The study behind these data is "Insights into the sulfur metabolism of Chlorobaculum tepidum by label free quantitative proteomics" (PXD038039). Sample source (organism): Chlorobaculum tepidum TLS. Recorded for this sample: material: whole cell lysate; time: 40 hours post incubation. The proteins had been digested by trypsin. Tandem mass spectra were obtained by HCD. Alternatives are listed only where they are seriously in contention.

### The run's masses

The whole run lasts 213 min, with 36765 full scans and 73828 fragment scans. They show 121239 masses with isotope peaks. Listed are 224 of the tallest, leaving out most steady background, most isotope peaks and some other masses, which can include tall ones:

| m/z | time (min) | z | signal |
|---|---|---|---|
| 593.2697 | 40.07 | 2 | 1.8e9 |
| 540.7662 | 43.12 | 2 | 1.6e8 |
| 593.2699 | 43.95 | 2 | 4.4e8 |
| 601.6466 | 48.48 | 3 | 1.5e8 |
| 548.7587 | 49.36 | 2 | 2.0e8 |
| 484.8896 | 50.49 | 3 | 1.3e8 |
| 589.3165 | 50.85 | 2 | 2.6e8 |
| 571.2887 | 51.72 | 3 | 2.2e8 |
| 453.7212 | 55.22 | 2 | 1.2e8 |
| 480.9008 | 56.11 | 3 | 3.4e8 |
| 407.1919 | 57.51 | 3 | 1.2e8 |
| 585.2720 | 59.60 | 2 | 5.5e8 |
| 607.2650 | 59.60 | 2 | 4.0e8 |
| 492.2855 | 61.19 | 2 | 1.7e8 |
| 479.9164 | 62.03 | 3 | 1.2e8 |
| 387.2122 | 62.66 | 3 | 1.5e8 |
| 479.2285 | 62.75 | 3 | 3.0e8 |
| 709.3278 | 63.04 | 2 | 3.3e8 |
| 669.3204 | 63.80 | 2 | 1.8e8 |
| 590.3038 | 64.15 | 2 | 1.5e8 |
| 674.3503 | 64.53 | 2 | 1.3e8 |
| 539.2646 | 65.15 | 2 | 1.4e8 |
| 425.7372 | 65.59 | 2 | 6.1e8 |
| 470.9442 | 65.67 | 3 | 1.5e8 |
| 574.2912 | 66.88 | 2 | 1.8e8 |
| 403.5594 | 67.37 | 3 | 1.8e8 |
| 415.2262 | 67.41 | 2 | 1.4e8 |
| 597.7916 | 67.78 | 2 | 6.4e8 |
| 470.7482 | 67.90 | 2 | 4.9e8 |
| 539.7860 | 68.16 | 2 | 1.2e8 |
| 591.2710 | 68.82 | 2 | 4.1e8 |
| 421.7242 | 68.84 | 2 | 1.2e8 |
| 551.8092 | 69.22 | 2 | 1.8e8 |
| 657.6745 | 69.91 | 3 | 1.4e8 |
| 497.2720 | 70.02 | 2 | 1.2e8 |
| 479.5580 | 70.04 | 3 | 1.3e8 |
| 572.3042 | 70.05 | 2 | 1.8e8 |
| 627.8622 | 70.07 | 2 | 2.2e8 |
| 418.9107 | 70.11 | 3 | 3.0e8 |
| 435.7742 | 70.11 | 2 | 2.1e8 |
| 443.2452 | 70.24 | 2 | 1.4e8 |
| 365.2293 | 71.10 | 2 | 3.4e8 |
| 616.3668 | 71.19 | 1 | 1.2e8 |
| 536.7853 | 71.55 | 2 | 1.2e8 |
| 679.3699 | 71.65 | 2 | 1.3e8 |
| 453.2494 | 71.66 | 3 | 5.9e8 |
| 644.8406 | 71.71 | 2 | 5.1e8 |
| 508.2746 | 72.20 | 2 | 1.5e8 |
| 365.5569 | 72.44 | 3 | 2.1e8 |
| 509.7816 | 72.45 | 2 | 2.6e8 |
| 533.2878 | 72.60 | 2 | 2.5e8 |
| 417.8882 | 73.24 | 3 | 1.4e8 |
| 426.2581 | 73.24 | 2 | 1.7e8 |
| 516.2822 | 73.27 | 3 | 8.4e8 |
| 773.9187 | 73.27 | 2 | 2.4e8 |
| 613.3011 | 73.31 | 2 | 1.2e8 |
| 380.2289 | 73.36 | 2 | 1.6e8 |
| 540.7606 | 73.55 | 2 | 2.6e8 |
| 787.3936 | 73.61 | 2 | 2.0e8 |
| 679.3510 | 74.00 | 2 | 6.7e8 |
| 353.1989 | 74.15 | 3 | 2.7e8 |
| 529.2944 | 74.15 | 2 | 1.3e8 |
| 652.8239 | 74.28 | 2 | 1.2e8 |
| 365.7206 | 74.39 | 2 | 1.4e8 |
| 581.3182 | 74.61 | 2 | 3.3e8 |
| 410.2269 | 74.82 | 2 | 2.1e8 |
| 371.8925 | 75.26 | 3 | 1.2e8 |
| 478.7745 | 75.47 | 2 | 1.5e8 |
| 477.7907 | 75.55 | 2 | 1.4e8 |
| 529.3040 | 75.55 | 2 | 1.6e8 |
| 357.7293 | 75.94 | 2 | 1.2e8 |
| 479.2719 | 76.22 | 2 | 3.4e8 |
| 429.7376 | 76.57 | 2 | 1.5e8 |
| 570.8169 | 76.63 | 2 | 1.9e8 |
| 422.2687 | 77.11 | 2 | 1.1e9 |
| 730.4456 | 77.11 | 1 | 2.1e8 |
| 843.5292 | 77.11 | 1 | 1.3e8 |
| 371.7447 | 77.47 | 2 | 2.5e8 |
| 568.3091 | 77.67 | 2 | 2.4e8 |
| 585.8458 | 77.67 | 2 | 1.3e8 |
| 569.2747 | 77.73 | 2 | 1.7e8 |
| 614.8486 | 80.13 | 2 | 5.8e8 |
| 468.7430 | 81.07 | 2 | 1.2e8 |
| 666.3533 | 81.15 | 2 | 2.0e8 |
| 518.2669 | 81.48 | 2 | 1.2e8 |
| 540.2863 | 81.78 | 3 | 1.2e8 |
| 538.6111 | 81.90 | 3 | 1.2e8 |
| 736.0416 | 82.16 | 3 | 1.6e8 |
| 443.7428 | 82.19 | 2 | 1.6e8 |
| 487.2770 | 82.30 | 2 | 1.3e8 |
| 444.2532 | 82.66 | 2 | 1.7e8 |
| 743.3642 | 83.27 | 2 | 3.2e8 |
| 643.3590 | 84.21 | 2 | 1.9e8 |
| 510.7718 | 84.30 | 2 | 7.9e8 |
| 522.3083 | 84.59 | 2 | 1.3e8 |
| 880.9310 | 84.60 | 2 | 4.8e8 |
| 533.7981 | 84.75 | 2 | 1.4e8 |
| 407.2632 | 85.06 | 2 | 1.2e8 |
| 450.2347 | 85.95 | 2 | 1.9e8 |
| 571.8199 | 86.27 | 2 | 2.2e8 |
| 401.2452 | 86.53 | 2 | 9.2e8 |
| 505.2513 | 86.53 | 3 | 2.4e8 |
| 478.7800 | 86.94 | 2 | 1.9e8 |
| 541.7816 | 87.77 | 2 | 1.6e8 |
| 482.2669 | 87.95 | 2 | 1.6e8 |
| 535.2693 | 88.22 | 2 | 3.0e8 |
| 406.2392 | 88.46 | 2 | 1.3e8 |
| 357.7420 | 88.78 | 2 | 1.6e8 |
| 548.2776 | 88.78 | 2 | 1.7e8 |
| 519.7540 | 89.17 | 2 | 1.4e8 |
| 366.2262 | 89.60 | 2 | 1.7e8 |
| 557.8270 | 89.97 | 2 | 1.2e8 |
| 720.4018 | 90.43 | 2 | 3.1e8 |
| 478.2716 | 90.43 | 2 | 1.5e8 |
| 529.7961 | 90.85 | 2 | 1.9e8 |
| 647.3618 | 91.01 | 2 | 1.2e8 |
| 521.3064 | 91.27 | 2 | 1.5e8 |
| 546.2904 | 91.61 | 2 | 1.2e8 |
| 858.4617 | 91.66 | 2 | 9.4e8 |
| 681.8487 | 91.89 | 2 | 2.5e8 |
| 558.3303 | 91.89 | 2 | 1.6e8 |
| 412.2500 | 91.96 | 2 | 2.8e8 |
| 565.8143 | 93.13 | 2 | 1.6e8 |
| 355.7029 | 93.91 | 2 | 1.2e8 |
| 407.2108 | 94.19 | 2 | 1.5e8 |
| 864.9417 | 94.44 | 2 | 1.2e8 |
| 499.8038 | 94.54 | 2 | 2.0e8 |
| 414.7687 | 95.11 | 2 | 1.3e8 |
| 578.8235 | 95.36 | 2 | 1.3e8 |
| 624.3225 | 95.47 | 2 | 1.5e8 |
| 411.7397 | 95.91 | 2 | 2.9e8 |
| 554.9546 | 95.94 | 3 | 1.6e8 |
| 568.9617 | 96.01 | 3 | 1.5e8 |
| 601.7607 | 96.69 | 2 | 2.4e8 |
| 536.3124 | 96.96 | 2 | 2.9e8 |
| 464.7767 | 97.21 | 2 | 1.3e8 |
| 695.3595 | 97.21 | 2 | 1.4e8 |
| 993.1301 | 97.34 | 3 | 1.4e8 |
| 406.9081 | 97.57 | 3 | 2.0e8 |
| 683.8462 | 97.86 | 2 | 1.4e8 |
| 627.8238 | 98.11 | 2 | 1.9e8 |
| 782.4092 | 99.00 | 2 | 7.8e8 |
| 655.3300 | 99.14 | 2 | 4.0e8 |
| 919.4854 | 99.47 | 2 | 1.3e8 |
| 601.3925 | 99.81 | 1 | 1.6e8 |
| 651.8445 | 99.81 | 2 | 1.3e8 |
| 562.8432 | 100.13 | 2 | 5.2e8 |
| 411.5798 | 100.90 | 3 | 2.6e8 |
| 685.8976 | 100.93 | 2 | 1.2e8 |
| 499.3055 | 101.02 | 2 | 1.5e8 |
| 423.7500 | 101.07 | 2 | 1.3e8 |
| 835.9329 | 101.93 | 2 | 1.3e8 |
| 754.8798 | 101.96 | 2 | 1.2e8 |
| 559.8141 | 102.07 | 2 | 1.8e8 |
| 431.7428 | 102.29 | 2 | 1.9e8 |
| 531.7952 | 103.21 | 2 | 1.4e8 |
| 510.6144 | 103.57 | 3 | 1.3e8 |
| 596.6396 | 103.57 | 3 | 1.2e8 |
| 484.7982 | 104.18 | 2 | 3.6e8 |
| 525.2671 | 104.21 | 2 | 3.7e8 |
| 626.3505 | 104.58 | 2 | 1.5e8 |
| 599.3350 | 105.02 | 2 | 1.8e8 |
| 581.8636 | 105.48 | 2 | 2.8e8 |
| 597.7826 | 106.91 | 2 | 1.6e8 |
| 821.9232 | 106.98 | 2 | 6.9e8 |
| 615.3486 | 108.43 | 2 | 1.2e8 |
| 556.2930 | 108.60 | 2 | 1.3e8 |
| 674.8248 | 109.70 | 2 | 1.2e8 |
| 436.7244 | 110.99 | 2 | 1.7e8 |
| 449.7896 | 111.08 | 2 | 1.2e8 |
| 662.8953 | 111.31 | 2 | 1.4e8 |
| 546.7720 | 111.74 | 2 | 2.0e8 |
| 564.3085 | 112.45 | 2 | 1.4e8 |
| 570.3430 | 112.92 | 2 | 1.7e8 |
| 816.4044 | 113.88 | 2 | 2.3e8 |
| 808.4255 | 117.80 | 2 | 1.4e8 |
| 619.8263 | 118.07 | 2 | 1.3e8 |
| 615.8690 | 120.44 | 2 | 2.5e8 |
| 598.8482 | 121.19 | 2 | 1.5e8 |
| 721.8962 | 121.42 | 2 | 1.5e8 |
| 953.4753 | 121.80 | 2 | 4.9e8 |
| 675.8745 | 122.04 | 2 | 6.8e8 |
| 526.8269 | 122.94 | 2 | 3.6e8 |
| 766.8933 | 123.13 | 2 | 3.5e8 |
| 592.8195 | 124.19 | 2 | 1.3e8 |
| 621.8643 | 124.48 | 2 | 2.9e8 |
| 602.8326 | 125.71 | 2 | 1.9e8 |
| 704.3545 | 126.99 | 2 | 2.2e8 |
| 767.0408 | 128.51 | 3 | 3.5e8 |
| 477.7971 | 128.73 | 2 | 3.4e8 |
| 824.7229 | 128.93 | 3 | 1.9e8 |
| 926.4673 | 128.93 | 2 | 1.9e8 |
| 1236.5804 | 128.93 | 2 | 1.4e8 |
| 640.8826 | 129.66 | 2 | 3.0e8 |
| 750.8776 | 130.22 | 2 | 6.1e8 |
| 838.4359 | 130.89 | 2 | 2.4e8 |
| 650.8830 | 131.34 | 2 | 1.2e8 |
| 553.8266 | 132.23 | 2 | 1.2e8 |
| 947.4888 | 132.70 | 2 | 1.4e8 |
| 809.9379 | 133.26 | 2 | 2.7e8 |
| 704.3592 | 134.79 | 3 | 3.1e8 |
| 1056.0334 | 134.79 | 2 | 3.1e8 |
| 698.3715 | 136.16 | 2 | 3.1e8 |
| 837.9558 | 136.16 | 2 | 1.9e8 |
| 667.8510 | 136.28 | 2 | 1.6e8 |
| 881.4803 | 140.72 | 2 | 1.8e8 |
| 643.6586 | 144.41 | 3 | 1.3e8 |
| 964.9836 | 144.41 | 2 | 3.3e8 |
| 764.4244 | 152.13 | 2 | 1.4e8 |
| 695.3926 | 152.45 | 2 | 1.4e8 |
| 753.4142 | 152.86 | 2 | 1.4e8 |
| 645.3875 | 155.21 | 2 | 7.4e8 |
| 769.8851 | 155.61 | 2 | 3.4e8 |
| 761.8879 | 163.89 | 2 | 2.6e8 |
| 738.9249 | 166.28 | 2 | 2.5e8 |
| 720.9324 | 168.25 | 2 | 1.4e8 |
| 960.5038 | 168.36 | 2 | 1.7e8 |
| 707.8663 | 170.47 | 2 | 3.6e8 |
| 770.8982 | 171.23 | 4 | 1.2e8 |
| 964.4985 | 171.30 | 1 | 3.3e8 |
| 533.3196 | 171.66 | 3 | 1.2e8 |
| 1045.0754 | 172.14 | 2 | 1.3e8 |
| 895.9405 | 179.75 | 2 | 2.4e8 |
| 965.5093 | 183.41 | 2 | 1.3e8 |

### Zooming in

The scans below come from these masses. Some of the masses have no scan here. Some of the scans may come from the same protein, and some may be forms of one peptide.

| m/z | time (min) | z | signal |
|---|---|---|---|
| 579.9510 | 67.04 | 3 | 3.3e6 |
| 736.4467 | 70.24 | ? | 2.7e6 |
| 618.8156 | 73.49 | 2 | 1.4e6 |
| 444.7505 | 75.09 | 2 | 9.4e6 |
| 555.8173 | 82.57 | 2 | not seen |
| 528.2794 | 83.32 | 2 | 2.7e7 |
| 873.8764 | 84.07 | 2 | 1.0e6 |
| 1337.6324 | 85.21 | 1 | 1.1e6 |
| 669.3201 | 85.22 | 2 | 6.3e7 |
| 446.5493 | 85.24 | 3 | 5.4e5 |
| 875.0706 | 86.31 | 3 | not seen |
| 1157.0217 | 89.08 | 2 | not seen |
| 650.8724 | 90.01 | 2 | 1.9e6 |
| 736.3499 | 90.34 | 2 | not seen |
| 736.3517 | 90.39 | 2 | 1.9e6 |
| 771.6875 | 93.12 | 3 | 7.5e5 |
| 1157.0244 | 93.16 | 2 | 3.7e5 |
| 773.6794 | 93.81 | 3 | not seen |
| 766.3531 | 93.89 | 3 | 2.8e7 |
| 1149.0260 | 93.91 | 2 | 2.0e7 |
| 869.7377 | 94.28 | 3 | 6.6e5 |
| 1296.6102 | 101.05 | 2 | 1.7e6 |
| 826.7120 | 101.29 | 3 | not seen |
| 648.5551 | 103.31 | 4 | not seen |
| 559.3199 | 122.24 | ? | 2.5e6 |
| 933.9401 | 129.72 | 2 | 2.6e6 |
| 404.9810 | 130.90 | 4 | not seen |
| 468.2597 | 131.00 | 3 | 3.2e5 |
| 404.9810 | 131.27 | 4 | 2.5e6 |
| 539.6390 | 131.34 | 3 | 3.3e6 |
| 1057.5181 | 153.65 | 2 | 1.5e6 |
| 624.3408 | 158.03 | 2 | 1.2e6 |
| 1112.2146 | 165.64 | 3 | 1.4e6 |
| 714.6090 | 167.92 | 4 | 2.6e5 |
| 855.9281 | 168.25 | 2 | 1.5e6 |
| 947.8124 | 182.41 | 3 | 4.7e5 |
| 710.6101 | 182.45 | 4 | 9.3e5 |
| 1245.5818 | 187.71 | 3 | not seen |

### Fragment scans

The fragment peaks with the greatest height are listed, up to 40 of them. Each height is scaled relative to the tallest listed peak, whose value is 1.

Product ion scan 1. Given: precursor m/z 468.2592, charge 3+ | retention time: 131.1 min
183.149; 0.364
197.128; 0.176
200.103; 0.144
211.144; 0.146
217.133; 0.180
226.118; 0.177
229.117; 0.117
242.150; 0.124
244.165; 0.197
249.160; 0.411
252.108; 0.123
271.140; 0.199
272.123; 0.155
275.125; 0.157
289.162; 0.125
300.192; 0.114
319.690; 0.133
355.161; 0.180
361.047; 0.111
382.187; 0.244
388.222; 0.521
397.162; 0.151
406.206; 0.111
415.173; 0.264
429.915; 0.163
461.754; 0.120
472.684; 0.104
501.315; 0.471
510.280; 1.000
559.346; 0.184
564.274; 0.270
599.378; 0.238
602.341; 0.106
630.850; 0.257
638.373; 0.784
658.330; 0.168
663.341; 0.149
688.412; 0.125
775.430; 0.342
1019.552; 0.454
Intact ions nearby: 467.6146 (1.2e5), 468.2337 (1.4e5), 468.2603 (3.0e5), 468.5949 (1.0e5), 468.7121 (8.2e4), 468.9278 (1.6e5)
Sequence: AAAGIPFHHLVGGR 95%
Peak identities: 289.162 is y3 +GGR, 501.315 is y5 +LV, 638.373 is y6 +H, 319.690 is y6(2+), 775.430 is y7 +H, 388.222 is y7(2+), 461.754 is y8(2+) +F, 1019.552 is y9 +P, 510.280 is y9(2+), 630.850 is y12(2+) +AGI, 271.140 is b4, 183.149 is internal IP-28, 200.103 is internal AAG, 211.144 is internal IP, 242.150 is internal AGI, 275.125 is internal HH, 382.187 is internal PFH

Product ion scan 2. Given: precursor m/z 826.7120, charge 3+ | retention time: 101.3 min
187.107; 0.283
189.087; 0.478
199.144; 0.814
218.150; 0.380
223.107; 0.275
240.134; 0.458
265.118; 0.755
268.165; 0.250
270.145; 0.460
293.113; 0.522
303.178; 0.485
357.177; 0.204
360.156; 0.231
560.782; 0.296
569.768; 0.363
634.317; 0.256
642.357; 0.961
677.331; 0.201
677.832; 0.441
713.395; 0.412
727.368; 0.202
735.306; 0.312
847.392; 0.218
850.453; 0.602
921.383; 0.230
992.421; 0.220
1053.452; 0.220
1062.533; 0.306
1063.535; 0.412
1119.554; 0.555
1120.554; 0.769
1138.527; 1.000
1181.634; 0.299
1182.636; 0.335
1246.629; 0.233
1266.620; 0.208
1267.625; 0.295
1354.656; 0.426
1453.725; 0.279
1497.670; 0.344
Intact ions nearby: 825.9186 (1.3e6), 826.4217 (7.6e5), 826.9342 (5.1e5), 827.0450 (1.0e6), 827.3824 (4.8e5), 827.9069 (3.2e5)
Sequence: STVSYGEEKPFDPGHNEEAWAK 60%
Peak identities: 218.150 is y2 +AK, 847.392 is y7, 1138.527 is y10 +PGH, 569.768 is y10(2+), 1497.670 is y13 +PFD, 189.087 is b2 +ST, 270.145 is b3-18, 357.177 is b4-18, 360.156 is internal PFD

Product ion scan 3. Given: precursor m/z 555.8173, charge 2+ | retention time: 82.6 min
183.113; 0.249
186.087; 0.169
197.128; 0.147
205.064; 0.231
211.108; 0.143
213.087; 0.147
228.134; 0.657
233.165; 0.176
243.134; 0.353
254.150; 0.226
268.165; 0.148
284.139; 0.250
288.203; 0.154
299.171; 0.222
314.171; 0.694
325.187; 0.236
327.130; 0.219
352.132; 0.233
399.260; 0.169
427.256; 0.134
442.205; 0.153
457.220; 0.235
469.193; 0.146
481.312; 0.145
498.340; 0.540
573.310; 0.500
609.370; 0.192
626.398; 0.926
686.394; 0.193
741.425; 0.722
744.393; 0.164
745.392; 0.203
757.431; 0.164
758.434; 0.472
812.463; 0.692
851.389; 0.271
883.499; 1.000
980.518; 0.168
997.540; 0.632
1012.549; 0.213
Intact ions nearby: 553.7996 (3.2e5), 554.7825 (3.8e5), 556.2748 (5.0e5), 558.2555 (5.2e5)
Sequence: INAADQPLLR 99%
Peak identities: 288.203 is y2 +LR, 498.340 is y4 +PL, 626.398 is y5 +Q, 741.425 is y6 +D, 812.463 is y7 +A, 883.499 is y8 +A, 997.540 is y9 +N, 228.134 is b2 +IN, 299.171 is b3 +A, 481.312 is y4-17, 609.370 is y5-17, 980.518 is y9-17, 211.108 is b2-17, 186.087 is internal NA
Another precursor seems to contribute: M[Oxidation]GFAIAANAAR (2+), giving 205.064 is b2, 352.132 is b3, 573.310 is y6, 686.394 is y7, 757.431 is y8

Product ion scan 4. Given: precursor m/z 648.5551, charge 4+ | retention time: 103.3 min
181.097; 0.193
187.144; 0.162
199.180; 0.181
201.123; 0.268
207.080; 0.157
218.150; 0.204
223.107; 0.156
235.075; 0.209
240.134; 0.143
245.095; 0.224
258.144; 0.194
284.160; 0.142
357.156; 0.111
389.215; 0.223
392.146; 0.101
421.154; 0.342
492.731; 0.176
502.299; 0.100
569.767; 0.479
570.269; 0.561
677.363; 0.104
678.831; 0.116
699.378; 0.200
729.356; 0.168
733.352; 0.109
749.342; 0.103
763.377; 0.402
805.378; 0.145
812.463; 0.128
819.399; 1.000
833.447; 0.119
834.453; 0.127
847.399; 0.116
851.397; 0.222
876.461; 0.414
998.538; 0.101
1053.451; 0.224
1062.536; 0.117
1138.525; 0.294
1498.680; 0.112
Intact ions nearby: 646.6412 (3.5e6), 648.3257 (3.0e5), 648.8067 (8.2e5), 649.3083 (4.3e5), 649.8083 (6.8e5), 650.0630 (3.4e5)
Sequence: LSTVSYGEEKPFDPGHNEEAWAK 90%
Peak identities: 218.150 is y2 +AK, 733.352 is y6, 847.399 is y7 +N, 492.731 is y8(2+) +H, 1138.525 is y10 +PG, 569.767 is y10(2+), 749.342 is y13(2+) +PFD, 201.123 is b2 +LS, 284.160 is b3-18, 570.269 is y10(2+) iso1
Another precursor seems to contribute: M[Oxidation]SWLNM[Oxidation]LNQK (2+), giving 235.075 is b2, 389.215 is y3, 421.154 is b3, 502.299 is y4, 763.377 is y6, 876.461 is y7, 1062.536 is y8

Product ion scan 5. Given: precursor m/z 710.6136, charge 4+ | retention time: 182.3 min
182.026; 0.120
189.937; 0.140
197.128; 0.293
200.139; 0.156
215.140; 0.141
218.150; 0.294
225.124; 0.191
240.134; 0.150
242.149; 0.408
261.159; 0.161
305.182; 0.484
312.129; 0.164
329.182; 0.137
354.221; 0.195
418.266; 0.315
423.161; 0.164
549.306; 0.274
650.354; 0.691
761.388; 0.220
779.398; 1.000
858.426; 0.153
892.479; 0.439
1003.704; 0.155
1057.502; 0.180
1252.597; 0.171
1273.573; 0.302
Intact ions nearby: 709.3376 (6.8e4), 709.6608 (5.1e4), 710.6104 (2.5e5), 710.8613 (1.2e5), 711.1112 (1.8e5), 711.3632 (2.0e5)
Sequence: LQSSHFLDEDTKLFASQLETMLSAK 90%
Peak identities: 218.150 is y2 +AK, 305.182 is y3 +S, 418.266 is y4 +L, 549.306 is y5 +M, 650.354 is y6 +T, 779.398 is y7 +E, 892.479 is y8 +L, 242.149 is b2 +LQ, 329.182 is b3 +S, 1057.502 is b9, 1273.573 is b11 +DT, 200.139 is y2-18, 761.388 is y7-18, 225.124 is b2-17, 261.159 is internal FL, 312.129 is internal SSH

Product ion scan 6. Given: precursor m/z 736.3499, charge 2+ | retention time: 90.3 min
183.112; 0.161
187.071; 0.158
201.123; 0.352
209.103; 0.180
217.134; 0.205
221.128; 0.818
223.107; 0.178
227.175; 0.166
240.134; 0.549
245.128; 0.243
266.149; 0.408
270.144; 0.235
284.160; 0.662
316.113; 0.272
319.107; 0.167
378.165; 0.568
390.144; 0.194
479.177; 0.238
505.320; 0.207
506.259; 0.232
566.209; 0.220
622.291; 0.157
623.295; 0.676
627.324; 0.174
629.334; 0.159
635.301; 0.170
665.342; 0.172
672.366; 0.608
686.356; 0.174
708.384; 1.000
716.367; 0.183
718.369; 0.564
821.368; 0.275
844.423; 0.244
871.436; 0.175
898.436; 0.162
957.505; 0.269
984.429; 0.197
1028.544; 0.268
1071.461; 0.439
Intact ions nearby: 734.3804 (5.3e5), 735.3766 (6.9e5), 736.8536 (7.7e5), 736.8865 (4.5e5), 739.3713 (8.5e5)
Sequence: LSTVSYGEEKPFD 99%
Peak identities: 378.165 is y3 +PFD, 506.259 is y4 +K, 635.301 is y5 +E, 821.368 is y7 +GE, 984.429 is y8 +Y, 1071.461 is y9 +S, 201.123 is b2 +LS, 183.112 is b2-18, 284.160 is b3-18, 316.113 is internal GEE, 479.177 is internal YGEE

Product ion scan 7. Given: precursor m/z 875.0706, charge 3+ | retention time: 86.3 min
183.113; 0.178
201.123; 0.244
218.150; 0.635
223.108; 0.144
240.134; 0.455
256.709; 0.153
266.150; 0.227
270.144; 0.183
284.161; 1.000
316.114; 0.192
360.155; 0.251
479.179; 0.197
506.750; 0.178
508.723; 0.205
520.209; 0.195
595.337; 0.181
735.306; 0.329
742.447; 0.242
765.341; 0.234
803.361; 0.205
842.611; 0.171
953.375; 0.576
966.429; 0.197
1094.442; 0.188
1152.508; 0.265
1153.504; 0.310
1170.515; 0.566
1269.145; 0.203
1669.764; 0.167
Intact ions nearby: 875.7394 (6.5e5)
Sequence: LSTVSYGEEKPFDPGHNEEAW[Dioxidation]AK 35%
Peak identities: 218.150 is y2 +AK, 765.341 is y6, 508.723 is y8(2+) +HN, 1170.515 is y10 +PG, 201.123 is b2 +LS, 1152.508 is y10-18, 183.113 is b2-18, 284.161 is b3-18, 316.114 is internal GEE, 360.155 is internal PFD, 479.179 is internal YGEE, 1153.504 is y10-18 iso1

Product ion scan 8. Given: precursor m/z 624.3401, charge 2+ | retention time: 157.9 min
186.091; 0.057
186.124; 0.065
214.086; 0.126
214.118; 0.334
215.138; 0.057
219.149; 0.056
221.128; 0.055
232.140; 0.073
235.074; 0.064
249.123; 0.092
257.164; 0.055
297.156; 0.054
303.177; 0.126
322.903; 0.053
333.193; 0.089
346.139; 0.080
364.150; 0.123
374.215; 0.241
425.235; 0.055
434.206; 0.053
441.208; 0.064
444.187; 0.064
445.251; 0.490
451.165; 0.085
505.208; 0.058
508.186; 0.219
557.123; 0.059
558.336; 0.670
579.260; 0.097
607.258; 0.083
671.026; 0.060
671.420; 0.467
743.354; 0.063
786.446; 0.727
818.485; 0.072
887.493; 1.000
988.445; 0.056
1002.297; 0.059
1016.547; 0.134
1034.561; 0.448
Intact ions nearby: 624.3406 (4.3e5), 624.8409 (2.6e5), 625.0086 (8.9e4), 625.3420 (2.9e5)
Sequence: EAYVNLALAQR 98%
Peak identities: 303.177 is y2 +QR, 374.215 is y3 +A, 558.336 is y5 +AL, 671.420 is y6 +L, 364.150 is b3 +EAY, 346.139 is b3-18

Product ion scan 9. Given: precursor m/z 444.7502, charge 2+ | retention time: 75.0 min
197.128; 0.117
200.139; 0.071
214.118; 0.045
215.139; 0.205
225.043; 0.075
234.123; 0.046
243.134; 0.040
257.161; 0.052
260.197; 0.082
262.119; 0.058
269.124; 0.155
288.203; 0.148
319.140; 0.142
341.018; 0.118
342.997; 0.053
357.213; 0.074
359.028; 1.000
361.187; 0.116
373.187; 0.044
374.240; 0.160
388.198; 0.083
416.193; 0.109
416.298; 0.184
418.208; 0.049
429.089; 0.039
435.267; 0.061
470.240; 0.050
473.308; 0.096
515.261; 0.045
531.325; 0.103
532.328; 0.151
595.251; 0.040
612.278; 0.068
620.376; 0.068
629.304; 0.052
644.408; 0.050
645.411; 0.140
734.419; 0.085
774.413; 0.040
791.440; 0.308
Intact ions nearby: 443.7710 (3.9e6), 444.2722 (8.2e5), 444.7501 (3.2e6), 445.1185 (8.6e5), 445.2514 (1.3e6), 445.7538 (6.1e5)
Sequence: PGNFVNIK 99%
Peak identities: 260.197 is y2 +IK, 374.240 is y3 +N, 473.308 is y4 +V, 620.376 is y5 +F, 734.419 is y6 +N, 791.440 is y7 +G, 269.124 is b3 +PGN, 416.193 is b4 +F, 515.261 is b5 +V, 629.304 is b6 +N, 357.213 is y3-17, 774.413 is y7-17, 612.278 is b6-17, 388.198 is a4, 319.140 is internal GNF, 361.187 is internal NFV, 418.208 is internal GNFV

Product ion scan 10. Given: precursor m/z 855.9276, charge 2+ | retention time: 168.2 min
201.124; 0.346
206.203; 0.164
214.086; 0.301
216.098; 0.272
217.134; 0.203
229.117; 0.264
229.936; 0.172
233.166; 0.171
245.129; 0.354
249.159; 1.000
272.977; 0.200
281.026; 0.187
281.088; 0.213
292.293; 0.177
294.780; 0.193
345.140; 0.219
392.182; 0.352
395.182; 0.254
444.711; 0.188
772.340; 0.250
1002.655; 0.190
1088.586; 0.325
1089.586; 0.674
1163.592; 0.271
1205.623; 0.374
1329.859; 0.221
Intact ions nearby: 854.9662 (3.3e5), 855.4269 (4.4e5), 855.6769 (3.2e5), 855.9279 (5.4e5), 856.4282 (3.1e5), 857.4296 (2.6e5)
Sequence: no reliable match

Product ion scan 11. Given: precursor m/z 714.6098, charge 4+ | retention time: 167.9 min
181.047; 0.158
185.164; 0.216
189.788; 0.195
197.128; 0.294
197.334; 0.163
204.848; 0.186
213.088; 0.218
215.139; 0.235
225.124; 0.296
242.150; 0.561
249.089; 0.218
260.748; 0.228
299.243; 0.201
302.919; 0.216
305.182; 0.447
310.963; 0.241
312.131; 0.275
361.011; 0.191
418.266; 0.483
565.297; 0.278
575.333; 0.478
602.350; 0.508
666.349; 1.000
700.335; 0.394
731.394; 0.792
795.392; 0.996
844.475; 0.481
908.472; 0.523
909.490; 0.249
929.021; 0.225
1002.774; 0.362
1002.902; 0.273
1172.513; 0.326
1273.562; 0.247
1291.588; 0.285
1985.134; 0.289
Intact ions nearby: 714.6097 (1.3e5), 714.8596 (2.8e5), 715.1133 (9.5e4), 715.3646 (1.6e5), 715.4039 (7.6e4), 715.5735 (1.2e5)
Compared with scan 5, the neutral mass is about 15.98 Da heavier. Recurring here: that scan's b2, b11, y3 and y4. Moved by the same mass: scan 5's y5 to 565.297, y6 to 666.349, y7 to 795.392, y8 to 908.472.
Sequence: LQSSHFLDEDTKLFASQLETM[Oxidation]LSAK 90%
Peak identities: 305.182 is y3 +SAK, 418.266 is y4 +L, 565.297 is y5 +M[Oxidation], 666.349 is y6 +T, 795.392 is y7 +E, 908.472 is y8 +L, 242.150 is b2 +LQ, 700.335 is b6, 1172.513 is b10, 1273.562 is b11 +T, 602.350 is y6-64, 731.394 is y7-64, 844.475 is y8-64, 225.124 is b2-17, 249.089 is internal TM[Oxidation], 312.131 is internal SSH

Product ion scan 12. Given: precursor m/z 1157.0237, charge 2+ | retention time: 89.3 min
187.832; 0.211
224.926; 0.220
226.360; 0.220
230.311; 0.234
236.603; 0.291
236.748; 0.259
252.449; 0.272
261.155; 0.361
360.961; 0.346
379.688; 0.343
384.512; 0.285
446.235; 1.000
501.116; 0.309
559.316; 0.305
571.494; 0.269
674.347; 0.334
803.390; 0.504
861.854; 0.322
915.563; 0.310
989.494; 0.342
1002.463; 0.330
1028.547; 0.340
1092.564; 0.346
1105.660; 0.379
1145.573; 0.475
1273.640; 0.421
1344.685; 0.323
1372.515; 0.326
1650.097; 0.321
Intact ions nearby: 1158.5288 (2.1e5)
Sequence: AGYGSGM[Oxidation]GGGTGAGAGVSVEDIGQGGK 90%
Peak identities: 261.155 is y3 +GGK, 446.235 is y5 +GQ, 559.316 is y6 +I, 674.347 is y7 +D, 803.390 is y8 +E, 989.494 is y10 +SV, 1145.573 is y12 +GV, 1273.640 is y14 +GA, 1344.685 is y15 +A, 1002.463 is y24-18(2+)

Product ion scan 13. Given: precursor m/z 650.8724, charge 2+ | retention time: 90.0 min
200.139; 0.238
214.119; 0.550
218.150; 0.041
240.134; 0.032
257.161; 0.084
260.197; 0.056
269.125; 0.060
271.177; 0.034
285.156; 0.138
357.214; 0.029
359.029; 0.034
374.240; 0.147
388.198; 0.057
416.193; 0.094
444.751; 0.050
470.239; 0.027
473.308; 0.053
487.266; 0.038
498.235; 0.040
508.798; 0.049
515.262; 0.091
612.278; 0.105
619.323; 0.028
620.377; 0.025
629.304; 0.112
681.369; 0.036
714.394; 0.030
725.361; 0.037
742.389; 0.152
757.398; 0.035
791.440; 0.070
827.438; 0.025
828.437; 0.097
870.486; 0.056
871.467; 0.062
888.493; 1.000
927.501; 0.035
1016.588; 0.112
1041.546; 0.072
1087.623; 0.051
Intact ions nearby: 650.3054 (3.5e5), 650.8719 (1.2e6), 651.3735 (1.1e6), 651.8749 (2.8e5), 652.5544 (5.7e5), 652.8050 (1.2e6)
Compared with scan 9, this peptide measures about 412.24 Da heavier. The peaks in common include that scan's y2, y3, y4, y5 and y7. Moved by the same mass: that scan's b3 to 681.369 (b8 here), b4 to 828.437 (b9 here), b5 to 927.501 (b10 here), b6 to 1041.546 (b11 here).
Sequence: AAAAKPGNFVNIK 99%
Peak identities: 260.197 is y2 +IK, 374.240 is y3 +N, 473.308 is y4 +V, 620.377 is y5 +F, 791.440 is y7 +GN, 888.493 is y8 +P, 444.751 is y8(2+), 1016.588 is y9 +K, 508.798 is y9(2+), 1087.623 is y10 +A, 214.119 is b3 +AAA, 285.156 is b4 +A, 681.369 is b8, 828.437 is b9 +F, 927.501 is b10 +V, 1041.546 is b11 +N, 357.214 is y3-17, 871.467 is y8-17, 257.161 is a4, 200.139 is internal AK, 269.125 is internal PGN, 271.177 is internal AAK, 416.193 is internal PGNF, 515.262 is internal PGNFV, 629.304 is internal PGNFVN

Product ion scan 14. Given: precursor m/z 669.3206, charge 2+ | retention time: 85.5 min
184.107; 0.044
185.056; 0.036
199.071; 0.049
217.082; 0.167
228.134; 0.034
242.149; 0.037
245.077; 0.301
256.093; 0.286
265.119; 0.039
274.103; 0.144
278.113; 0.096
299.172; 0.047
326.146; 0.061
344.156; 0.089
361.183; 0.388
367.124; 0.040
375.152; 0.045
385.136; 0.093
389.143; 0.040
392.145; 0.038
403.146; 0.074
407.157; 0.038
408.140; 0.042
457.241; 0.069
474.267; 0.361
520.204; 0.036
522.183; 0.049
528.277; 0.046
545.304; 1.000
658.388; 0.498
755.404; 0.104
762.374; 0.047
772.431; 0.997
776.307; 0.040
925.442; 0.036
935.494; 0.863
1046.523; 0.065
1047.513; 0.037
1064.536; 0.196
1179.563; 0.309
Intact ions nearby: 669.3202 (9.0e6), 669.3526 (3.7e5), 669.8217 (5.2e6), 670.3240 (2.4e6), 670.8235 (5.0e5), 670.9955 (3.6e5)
Sequence: GTDEYNIALGER 99%
Peak identities: 361.183 is y3 +GER, 474.267 is y4 +L, 545.304 is y5 +A, 658.388 is y6 +I, 772.431 is y7 +N, 935.494 is y8 +Y, 1064.536 is y9 +E, 1179.563 is y10 +D, 274.103 is b3 +GTD, 403.146 is b4 +E, 344.156 is y3-17, 457.241 is y4-17, 528.277 is y5-17, 755.404 is y7-17, 1046.523 is y9-18, 1047.513 is y9-17, 256.093 is b3-18, 385.136 is b4-18, 776.307 is b7-17, 375.152 is a4, 199.071 is internal TD-18, 217.082 is internal TD, 228.134 is internal NI, 242.149 is internal ALG, 245.077 is internal DE, 278.113 is internal YN, 299.172 is internal NIA, 389.143 is internal EYN-18, 407.157 is internal EYN, 408.140 is internal DEY, 522.183 is internal DEYN

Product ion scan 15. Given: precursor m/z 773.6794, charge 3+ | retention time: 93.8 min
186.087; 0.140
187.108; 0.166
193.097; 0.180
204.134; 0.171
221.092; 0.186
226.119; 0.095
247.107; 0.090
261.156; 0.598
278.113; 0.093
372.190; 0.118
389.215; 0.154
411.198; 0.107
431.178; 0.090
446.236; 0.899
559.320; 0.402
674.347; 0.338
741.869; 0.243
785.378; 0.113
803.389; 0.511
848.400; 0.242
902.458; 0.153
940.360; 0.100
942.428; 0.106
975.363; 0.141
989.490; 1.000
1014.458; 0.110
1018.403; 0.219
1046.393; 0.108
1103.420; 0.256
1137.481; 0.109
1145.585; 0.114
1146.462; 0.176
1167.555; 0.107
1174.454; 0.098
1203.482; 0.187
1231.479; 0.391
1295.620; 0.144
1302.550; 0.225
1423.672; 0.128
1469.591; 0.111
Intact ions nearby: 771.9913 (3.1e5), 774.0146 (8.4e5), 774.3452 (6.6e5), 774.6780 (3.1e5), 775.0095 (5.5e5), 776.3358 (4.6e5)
Sequence: none found

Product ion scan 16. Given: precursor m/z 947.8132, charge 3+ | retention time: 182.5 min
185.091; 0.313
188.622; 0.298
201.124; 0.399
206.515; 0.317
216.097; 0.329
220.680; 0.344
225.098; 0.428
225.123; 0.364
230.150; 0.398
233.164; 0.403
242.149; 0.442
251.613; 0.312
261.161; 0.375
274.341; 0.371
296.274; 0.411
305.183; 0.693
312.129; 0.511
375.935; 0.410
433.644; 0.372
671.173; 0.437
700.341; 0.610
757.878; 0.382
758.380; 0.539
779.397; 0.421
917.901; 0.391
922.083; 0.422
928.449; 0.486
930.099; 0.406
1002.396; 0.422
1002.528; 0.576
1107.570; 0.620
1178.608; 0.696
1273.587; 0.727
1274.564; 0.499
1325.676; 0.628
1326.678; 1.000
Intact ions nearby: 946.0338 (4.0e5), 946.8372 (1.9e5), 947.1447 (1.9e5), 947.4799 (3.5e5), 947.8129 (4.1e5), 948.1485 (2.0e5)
Sequence: LQSSHFLDEDTKLFASQLETMLSAK isolated at M+2 90%
Peak identities: 305.183 is y3 +SAK, 779.397 is y7, 1107.570 is y10 +SQL, 1178.608 is y11 +A, 1325.676 is y12 +F, 242.149 is b2 +LQ, 700.341 is b6, 928.449 is b8 +LD, 757.878 is b13(2+), 201.124 is y2-17, 1002.528 is y9-18, 225.123 is b2-17, 216.097 is internal QS, 225.098 is internal SH, 230.150 is internal TK, 233.164 is internal FL-28, 261.161 is internal FL, 312.129 is internal SSH, 758.380 is b13(2+) iso1, 1326.678 is y12 iso1

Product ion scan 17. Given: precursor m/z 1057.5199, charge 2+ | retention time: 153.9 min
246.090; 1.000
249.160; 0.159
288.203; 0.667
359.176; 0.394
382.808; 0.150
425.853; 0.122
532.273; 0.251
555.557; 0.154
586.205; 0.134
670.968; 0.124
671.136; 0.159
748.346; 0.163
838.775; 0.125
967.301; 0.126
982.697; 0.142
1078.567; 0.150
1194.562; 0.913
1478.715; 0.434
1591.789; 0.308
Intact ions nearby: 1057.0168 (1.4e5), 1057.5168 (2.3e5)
Sequence: unassigned
A peptide near this m/z would explain some peaks: MNIYIGNLPYSVTDEDLR (2+), giving 246.090 is b2, 288.203 is y2, 359.176 is b3, 532.273 is y4, 748.346 is y6, 1194.562 is y10, 1478.715 is y13, 1591.789 is y14

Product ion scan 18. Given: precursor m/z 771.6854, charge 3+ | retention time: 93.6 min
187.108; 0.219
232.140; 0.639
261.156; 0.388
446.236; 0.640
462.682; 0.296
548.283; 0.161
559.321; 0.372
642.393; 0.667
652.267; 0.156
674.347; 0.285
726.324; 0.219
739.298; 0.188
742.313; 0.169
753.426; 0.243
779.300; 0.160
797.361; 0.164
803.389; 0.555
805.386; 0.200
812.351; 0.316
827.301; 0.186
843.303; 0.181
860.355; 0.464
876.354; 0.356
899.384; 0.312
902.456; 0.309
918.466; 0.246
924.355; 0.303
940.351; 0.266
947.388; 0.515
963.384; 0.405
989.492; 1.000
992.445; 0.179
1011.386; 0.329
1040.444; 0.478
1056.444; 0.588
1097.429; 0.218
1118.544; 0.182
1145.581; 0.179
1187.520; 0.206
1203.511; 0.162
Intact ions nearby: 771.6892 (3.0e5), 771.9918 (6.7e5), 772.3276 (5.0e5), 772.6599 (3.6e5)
Same neutral mass as scan 12, in a different charge state, but 4 min later. Recurring here: that scan's y3, y5, y6, y7, y8, y10 and y12.
Sequence: AGYGSGM[Oxidation]GGGTGAGAGVSVEDIGQGGK 90%
Peak identities: 261.156 is y3 +GGK, 446.236 is y5 +GQ, 559.321 is y6 +I, 674.347 is y7 +D, 803.389 is y8 +E, 902.456 is y9 +V, 989.492 is y10 +S, 1145.581 is y12 +GV, 1097.429 is b14, 187.108 is y2-17
Another precursor seems to contribute: M[Oxidation]AVSHAEAGADFVSPSDM[Oxidation]MDGR (3+), giving 232.140 is y2, 827.301 is y7, 924.355 is y8, 1011.386 is y9, 1056.444 is b11, 1203.511 is b12

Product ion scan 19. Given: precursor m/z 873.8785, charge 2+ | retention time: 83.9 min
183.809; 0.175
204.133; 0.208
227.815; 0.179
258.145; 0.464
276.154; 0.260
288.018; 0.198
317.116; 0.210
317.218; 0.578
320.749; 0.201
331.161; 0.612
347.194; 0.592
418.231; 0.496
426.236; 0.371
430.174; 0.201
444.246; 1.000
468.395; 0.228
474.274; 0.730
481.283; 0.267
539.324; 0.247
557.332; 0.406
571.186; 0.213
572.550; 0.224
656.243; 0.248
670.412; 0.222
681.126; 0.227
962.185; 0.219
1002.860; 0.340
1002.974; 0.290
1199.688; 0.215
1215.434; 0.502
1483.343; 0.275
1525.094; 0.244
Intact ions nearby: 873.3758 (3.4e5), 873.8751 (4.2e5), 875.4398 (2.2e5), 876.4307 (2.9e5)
Sequence: no confident match

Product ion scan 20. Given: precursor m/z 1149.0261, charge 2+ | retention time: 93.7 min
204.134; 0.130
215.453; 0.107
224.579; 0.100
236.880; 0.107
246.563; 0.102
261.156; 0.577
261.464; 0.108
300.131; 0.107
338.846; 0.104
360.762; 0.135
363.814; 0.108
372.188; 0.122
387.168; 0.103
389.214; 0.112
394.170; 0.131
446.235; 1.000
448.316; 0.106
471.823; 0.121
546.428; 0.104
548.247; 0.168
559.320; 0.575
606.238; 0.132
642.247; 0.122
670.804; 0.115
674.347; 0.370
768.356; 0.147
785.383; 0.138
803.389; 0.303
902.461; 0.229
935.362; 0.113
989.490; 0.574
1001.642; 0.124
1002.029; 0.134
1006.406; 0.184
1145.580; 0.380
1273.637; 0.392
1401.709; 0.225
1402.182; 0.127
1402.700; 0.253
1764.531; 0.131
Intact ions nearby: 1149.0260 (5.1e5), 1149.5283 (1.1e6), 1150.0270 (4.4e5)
Relative to scan 12, this peptide measures about 16.00 Da lighter. The peaks in common include scan 12's y3, y5, y6, y7, y8, y10, y12 and y14.
Sequence: AGYGSGMGGGTGAGAGVSVEDIGQGGK 90%
Peak identities: 204.134 is y2 +GK, 261.156 is y3 +G, 389.214 is y4 +Q, 446.235 is y5 +G, 559.320 is y6 +I, 674.347 is y7 +D, 803.389 is y8 +E, 902.461 is y9 +V, 989.490 is y10 +S, 1145.580 is y12 +GV, 1273.637 is y14 +GA, 1401.709 is y16 +GA, 372.188 is y4-17, 785.383 is y8-18, 606.238 is b7-18, 935.362 is b12-18, 1006.406 is b13-18, 300.131 is internal GQGG

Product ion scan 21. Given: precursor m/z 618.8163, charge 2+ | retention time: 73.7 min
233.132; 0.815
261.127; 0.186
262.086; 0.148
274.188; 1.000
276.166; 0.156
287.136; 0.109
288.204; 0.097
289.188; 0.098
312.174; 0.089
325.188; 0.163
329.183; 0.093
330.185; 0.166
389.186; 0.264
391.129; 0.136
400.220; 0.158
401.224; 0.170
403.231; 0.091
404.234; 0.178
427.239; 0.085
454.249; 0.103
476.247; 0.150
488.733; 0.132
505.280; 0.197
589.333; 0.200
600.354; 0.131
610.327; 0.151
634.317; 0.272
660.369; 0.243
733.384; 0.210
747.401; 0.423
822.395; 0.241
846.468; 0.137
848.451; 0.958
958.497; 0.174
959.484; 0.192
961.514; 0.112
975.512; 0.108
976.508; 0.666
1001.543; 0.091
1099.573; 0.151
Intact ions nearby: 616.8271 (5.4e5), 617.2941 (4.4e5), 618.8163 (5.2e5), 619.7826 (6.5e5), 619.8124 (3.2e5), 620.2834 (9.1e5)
Sequence: M[Oxidation]LQTSAISDVR 99%
Peak identities: 274.188 is y2 +VR, 476.247 is y4 +SD, 589.333 is y5 +I, 660.369 is y6 +A, 747.401 is y7 +S, 848.451 is y8 +T, 976.508 is y9 +Q, 261.127 is b2 +M[Oxidation]L, 389.186 is b3 +Q, 958.497 is y9-18, 959.484 is y9-17, 325.188 is b3-64, 233.132 is a2

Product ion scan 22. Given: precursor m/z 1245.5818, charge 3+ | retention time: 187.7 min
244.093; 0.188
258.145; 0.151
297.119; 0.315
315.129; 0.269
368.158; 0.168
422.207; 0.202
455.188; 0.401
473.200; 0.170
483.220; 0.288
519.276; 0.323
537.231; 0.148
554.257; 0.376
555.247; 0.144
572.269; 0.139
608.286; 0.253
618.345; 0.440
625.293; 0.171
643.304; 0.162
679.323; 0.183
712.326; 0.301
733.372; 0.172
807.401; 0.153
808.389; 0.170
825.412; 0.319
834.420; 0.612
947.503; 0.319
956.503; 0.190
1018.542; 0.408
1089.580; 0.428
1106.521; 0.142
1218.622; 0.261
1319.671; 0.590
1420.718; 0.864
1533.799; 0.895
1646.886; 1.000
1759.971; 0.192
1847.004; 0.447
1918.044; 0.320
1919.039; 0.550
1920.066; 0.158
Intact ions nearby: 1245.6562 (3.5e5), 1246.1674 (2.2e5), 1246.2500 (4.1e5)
Sequence: AGSIIGDIFFDFDSSALSSEAQEQLNQNAAWM[Oxidation]QK 60%
Peak identities: 422.207 is y3 +M[Oxidation]QK, 608.286 is y4 +W, 679.323 is y5 +A, 1106.521 is y9, 258.145 is y2-17

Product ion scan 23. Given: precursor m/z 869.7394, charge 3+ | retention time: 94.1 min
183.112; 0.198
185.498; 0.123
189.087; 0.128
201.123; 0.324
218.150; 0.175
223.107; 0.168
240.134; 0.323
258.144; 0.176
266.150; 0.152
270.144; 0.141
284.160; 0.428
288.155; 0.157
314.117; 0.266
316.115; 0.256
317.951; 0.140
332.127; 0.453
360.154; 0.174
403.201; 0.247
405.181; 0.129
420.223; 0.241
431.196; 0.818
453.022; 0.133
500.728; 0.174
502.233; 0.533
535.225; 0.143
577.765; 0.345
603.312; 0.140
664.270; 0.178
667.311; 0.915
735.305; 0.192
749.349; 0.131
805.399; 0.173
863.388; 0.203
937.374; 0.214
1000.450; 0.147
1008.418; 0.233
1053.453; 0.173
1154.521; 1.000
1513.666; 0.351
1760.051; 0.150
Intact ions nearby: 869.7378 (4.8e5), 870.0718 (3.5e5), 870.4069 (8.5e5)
Sequence: LSTVSYGEEKPFDPGHNEEAW[Oxidation]AK 40%
Peak identities: 218.150 is y2 +AK, 420.223 is y3 +W[Oxidation], 749.349 is y6 +EEA, 863.388 is y7 +N, 1000.450 is y8 +H, 500.728 is y8(2+), 1154.521 is y10 +PG, 577.765 is y10(2+), 1513.666 is y13 +PFD, 201.123 is b2 +LS, 403.201 is y3-17, 183.112 is b2-18, 284.160 is b3-18, 270.144 is internal STV-18, 288.155 is internal STV, 316.115 is internal GEE, 360.154 is internal PFD, 535.225 is internal PGHNE, 664.270 is internal PGHNEE

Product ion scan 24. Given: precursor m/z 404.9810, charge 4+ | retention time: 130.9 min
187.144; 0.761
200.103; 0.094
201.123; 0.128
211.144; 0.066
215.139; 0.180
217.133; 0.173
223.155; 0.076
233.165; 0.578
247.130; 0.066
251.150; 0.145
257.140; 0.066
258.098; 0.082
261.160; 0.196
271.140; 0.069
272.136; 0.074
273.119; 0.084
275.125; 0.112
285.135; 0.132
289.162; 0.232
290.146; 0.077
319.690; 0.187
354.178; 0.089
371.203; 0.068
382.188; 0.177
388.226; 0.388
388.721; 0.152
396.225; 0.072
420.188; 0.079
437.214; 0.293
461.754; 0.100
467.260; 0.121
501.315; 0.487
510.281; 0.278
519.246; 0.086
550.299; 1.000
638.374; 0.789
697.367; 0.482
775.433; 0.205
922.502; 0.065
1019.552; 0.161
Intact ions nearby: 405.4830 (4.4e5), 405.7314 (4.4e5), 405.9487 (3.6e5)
Compared with scan 1, the neutral mass is about 214.14 Da heavier. The peaks in common include that scan's y3, y5, y6, y6(2+), y7, y8(2+), y9 and y9(2+).
Sequence: TLAAAGIPFHHLVGGR 99%
Peak identities: 289.162 is y3 +GGR, 501.315 is y5 +LV, 638.374 is y6 +H, 319.690 is y6(2+), 775.433 is y7 +H, 922.502 is y8 +F, 461.754 is y8(2+), 1019.552 is y9 +P, 510.281 is y9(2+), 215.139 is b2 +TL, 272.136 is y3-17, 371.203 is y4-17, 467.260 is b6-18, 187.144 is a2, 200.103 is internal AAG, 211.144 is internal IP, 223.155 is internal HL-28, 247.130 is internal HH-28, 251.150 is internal HL, 257.140 is internal FH-28, 271.140 is internal AAAG, 275.125 is internal HH, 285.135 is internal FH, 382.188 is internal PFH, 519.246 is internal PFHH

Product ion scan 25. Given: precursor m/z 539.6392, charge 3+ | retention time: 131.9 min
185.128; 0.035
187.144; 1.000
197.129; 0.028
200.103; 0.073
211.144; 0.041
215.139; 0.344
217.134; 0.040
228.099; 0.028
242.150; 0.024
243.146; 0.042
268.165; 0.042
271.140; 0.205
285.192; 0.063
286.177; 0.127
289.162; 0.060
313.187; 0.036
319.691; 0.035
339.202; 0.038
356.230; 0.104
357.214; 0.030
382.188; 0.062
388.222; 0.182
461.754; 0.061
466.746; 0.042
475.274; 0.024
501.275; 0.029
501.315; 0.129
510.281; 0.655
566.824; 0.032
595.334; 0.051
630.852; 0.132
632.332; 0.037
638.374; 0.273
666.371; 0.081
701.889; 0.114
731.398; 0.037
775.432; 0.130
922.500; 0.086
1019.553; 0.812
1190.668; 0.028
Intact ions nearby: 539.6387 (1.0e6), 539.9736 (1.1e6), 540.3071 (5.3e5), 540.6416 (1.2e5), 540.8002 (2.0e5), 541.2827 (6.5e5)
Same neutral mass as scan 24, in a different charge state. The peaks in common include that scan's y5, y6, y6(2+), y7, y8, y8(2+), y9 and y9(2+).
Sequence: TLAAAGIPFHHLVGGR 99%
Peak identities: 289.162 is y3 +GGR, 501.315 is y5 +LV, 638.374 is y6 +H, 319.691 is y6(2+), 775.432 is y7 +H, 388.222 is y7(2+), 922.500 is y8 +F, 461.754 is y8(2+), 1019.553 is y9 +P, 510.281 is y9(2+), 566.824 is y10(2+) +I, 595.334 is y11(2+) +G, 630.852 is y12(2+) +A, 666.371 is y13(2+) +A, 701.889 is y14(2+) +A, 215.139 is b2 +TL, 286.177 is b3 +A, 357.214 is b4 +A, 197.129 is b2-18, 268.165 is b3-18, 339.202 is b4-18, 187.144 is a2, 185.128 is internal LA, 200.103 is internal AAG, 211.144 is internal IP, 242.150 is internal AGI, 271.140 is internal AAAG, 313.187 is internal AAGI, 382.188 is internal PFH, 632.332 is internal PFHHL, 731.398 is internal PFHHLV

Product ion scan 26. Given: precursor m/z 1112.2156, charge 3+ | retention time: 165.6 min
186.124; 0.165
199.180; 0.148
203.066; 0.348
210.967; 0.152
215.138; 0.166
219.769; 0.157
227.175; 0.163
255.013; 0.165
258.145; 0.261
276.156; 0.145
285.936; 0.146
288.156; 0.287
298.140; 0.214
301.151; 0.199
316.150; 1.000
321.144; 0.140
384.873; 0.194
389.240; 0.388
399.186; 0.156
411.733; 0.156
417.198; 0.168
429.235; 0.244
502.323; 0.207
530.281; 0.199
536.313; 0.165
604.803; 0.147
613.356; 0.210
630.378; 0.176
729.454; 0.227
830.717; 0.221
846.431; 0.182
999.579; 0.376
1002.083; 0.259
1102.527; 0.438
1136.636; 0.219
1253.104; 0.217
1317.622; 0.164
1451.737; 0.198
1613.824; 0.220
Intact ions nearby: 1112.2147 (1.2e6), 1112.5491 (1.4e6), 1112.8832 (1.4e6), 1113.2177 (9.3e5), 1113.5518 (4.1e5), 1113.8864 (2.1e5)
Sequence: SDLLTTSLSNVSTATDDGSEGFHGNVVQLLEK 90%
Peak identities: 276.156 is y2 +EK, 389.240 is y3 +L, 502.323 is y4 +L, 630.378 is y5 +Q, 729.454 is y6 +V, 999.579 is y9 +GNV, 1136.636 is y10 +H, 1613.824 is y15, 1102.527 is y21(2+), 203.066 is b2 +SD, 316.150 is b3 +L, 429.235 is b4 +L, 530.281 is b5 +T, 258.145 is y2-18, 613.356 is y5-17, 298.140 is b3-18, 288.156 is a3, 199.180 is internal LL-28, 215.138 is internal LT, 227.175 is internal LL, 301.151 is internal SNV

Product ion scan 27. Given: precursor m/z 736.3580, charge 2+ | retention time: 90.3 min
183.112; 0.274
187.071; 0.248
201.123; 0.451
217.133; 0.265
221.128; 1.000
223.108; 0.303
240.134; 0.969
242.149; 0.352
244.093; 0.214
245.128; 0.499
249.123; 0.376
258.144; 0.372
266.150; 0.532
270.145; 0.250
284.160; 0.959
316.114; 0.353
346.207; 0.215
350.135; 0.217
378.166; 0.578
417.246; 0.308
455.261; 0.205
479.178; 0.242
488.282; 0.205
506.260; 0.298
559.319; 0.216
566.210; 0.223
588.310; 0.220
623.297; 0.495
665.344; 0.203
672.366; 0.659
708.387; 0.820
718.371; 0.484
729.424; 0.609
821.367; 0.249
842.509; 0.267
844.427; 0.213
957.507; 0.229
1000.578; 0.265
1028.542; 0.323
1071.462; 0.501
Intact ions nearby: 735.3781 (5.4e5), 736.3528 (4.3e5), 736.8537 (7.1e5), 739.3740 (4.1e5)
The same precursor as scan 6 and at about the same time. Recurring here: that scan's b2, y3, y4, y7 and y9.
Sequence: LSTVSYGEEKPFD 80%
Peak identities: 378.166 is y3 +PFD, 506.260 is y4 +K, 821.367 is y7 +GEE, 1071.462 is y9 +SY, 201.123 is b2 +LS, 183.112 is b2-18, 284.160 is b3-18, 316.114 is internal GEE, 350.135 is internal YGE, 479.178 is internal YGEE

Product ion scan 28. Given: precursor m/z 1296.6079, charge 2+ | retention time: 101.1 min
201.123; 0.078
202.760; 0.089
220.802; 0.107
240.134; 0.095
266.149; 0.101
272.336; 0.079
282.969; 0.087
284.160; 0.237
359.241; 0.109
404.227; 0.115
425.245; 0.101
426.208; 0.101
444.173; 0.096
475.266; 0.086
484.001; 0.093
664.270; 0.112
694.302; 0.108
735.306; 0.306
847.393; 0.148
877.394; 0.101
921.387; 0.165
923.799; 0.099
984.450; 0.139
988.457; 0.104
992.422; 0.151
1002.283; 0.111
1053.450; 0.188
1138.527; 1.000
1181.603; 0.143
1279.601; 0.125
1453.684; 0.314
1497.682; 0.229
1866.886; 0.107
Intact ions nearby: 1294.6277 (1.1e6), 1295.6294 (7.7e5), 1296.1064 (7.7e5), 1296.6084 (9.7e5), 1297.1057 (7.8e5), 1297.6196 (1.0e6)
Sequence: LSTVSYGEEKPFDPGHNEEAWAK isolated at M+1 90%
Peak identities: 404.227 is y3 +WAK, 475.266 is y4 +A, 847.393 is y7 +NEE, 984.450 is y8 +H, 1138.527 is y10 +PG, 1497.682 is y13 +PFD, 201.123 is b2 +LS, 1453.684 is b13, 284.160 is b3-18, 444.173 is internal NEEA, 664.270 is internal PGHNEE

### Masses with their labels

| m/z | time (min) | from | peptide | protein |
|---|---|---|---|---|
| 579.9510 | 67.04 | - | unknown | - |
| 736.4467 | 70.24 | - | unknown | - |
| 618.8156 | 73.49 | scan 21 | M[Oxidation]LQTSAISDVR | pyrDII |
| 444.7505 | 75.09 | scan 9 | PGNFVNIK | pyrDII |
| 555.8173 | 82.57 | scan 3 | INAADQPLLR | pyrDII |
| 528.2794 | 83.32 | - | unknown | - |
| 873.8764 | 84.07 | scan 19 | unknown | - |
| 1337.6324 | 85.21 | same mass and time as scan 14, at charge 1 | GTDEYNIALGER | pal |
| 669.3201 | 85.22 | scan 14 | GTDEYNIALGER | pal |
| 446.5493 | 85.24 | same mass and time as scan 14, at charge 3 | GTDEYNIALGER | pal |
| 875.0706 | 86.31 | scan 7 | LSTVSYGEEKPFDPGHNEEAW[Dioxidation]AK (only a guess) | pal, if the peptide is right |
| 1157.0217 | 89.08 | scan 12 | AGYGSGM[Oxidation]GGGTGAGAGVSVEDIGQGGK | pal |
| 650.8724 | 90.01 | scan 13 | AAAAKPGNFVNIK | pyrDII |
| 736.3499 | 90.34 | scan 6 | LSTVSYGEEKPFD | pal |
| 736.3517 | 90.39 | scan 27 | LSTVSYGEEKPFD (uncertain) | pal, if the peptide is right |
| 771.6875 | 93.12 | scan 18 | AGYGSGM[Oxidation]GGGTGAGAGVSVEDIGQGGK | pal |
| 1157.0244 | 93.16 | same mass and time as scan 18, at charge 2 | AGYGSGM[Oxidation]GGGTGAGAGVSVEDIGQGGK | pal |
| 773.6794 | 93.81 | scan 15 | unknown | - |
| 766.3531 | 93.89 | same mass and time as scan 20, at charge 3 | AGYGSGMGGGTGAGAGVSVEDIGQGGK | pal |
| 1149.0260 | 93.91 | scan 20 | AGYGSGMGGGTGAGAGVSVEDIGQGGK | pal |
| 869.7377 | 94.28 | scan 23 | LSTVSYGEEKPFDPGHNEEAW[Oxidation]AK (only a guess) | pal, if the peptide is right |
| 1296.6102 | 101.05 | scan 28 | LSTVSYGEEKPFDPGHNEEAWAK isolated at M+1 | pal |
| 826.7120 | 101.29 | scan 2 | STVSYGEEKPFDPGHNEEAWAK (uncertain) | pal, if the peptide is right |
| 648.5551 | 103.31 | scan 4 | LSTVSYGEEKPFDPGHNEEAWAK | pal |
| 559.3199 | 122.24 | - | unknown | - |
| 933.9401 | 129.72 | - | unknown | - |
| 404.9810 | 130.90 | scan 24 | TLAAAGIPFHHLVGGR | pyrDII |
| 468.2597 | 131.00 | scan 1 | AAAGIPFHHLVGGR | pyrDII |
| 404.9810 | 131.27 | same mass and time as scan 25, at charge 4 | TLAAAGIPFHHLVGGR | pyrDII |
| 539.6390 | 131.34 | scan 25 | TLAAAGIPFHHLVGGR | pyrDII |
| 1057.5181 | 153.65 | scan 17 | unknown | - |
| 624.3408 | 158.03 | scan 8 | EAYVNLALAQR | lolC |
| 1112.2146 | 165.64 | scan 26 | SDLLTTSLSNVSTATDDGSEGFHGNVVQLLEK | pyrDII |
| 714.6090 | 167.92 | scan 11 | LQSSHFLDEDTKLFASQLETM[Oxidation]LSAK | Carbon-nitrogen hydrolase family protein (Q8KCC8) |
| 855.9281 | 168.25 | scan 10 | unknown | - |
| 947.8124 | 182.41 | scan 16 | LQSSHFLDEDTKLFASQLETMLSAK isolated at M+2 | Carbon-nitrogen hydrolase family protein (Q8KCC8) |
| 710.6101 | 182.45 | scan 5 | LQSSHFLDEDTKLFASQLETMLSAK | Carbon-nitrogen hydrolase family protein (Q8KCC8) |
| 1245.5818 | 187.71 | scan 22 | AGSIIGDIFFDFDSSALSSEAQEQLNQNAAWM[Oxidation]QK (uncertain) | pal, if the peptide is right |

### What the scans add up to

- Scans 1, 3, 9, 13, 21, 24, 25 and 26: 7 peptides of Dihydroorotate dehydrogenase, electron transfer subunit (pyrDII, Q8KB48). These scans cover residues 1-11, 35-57, 131-146 and 149-180 of its 264 residues.
- Scans 4, 6, 12, 14, 18, 20 and 28: 4 peptides of Peptidoglycan-associated lipoprotein (pal, Q8KEP8). These scans cover residues 33-59, 109-120 and 139-161 of its 170 residues. Scans 2, 7, 22, 23 and 27 may belong here too.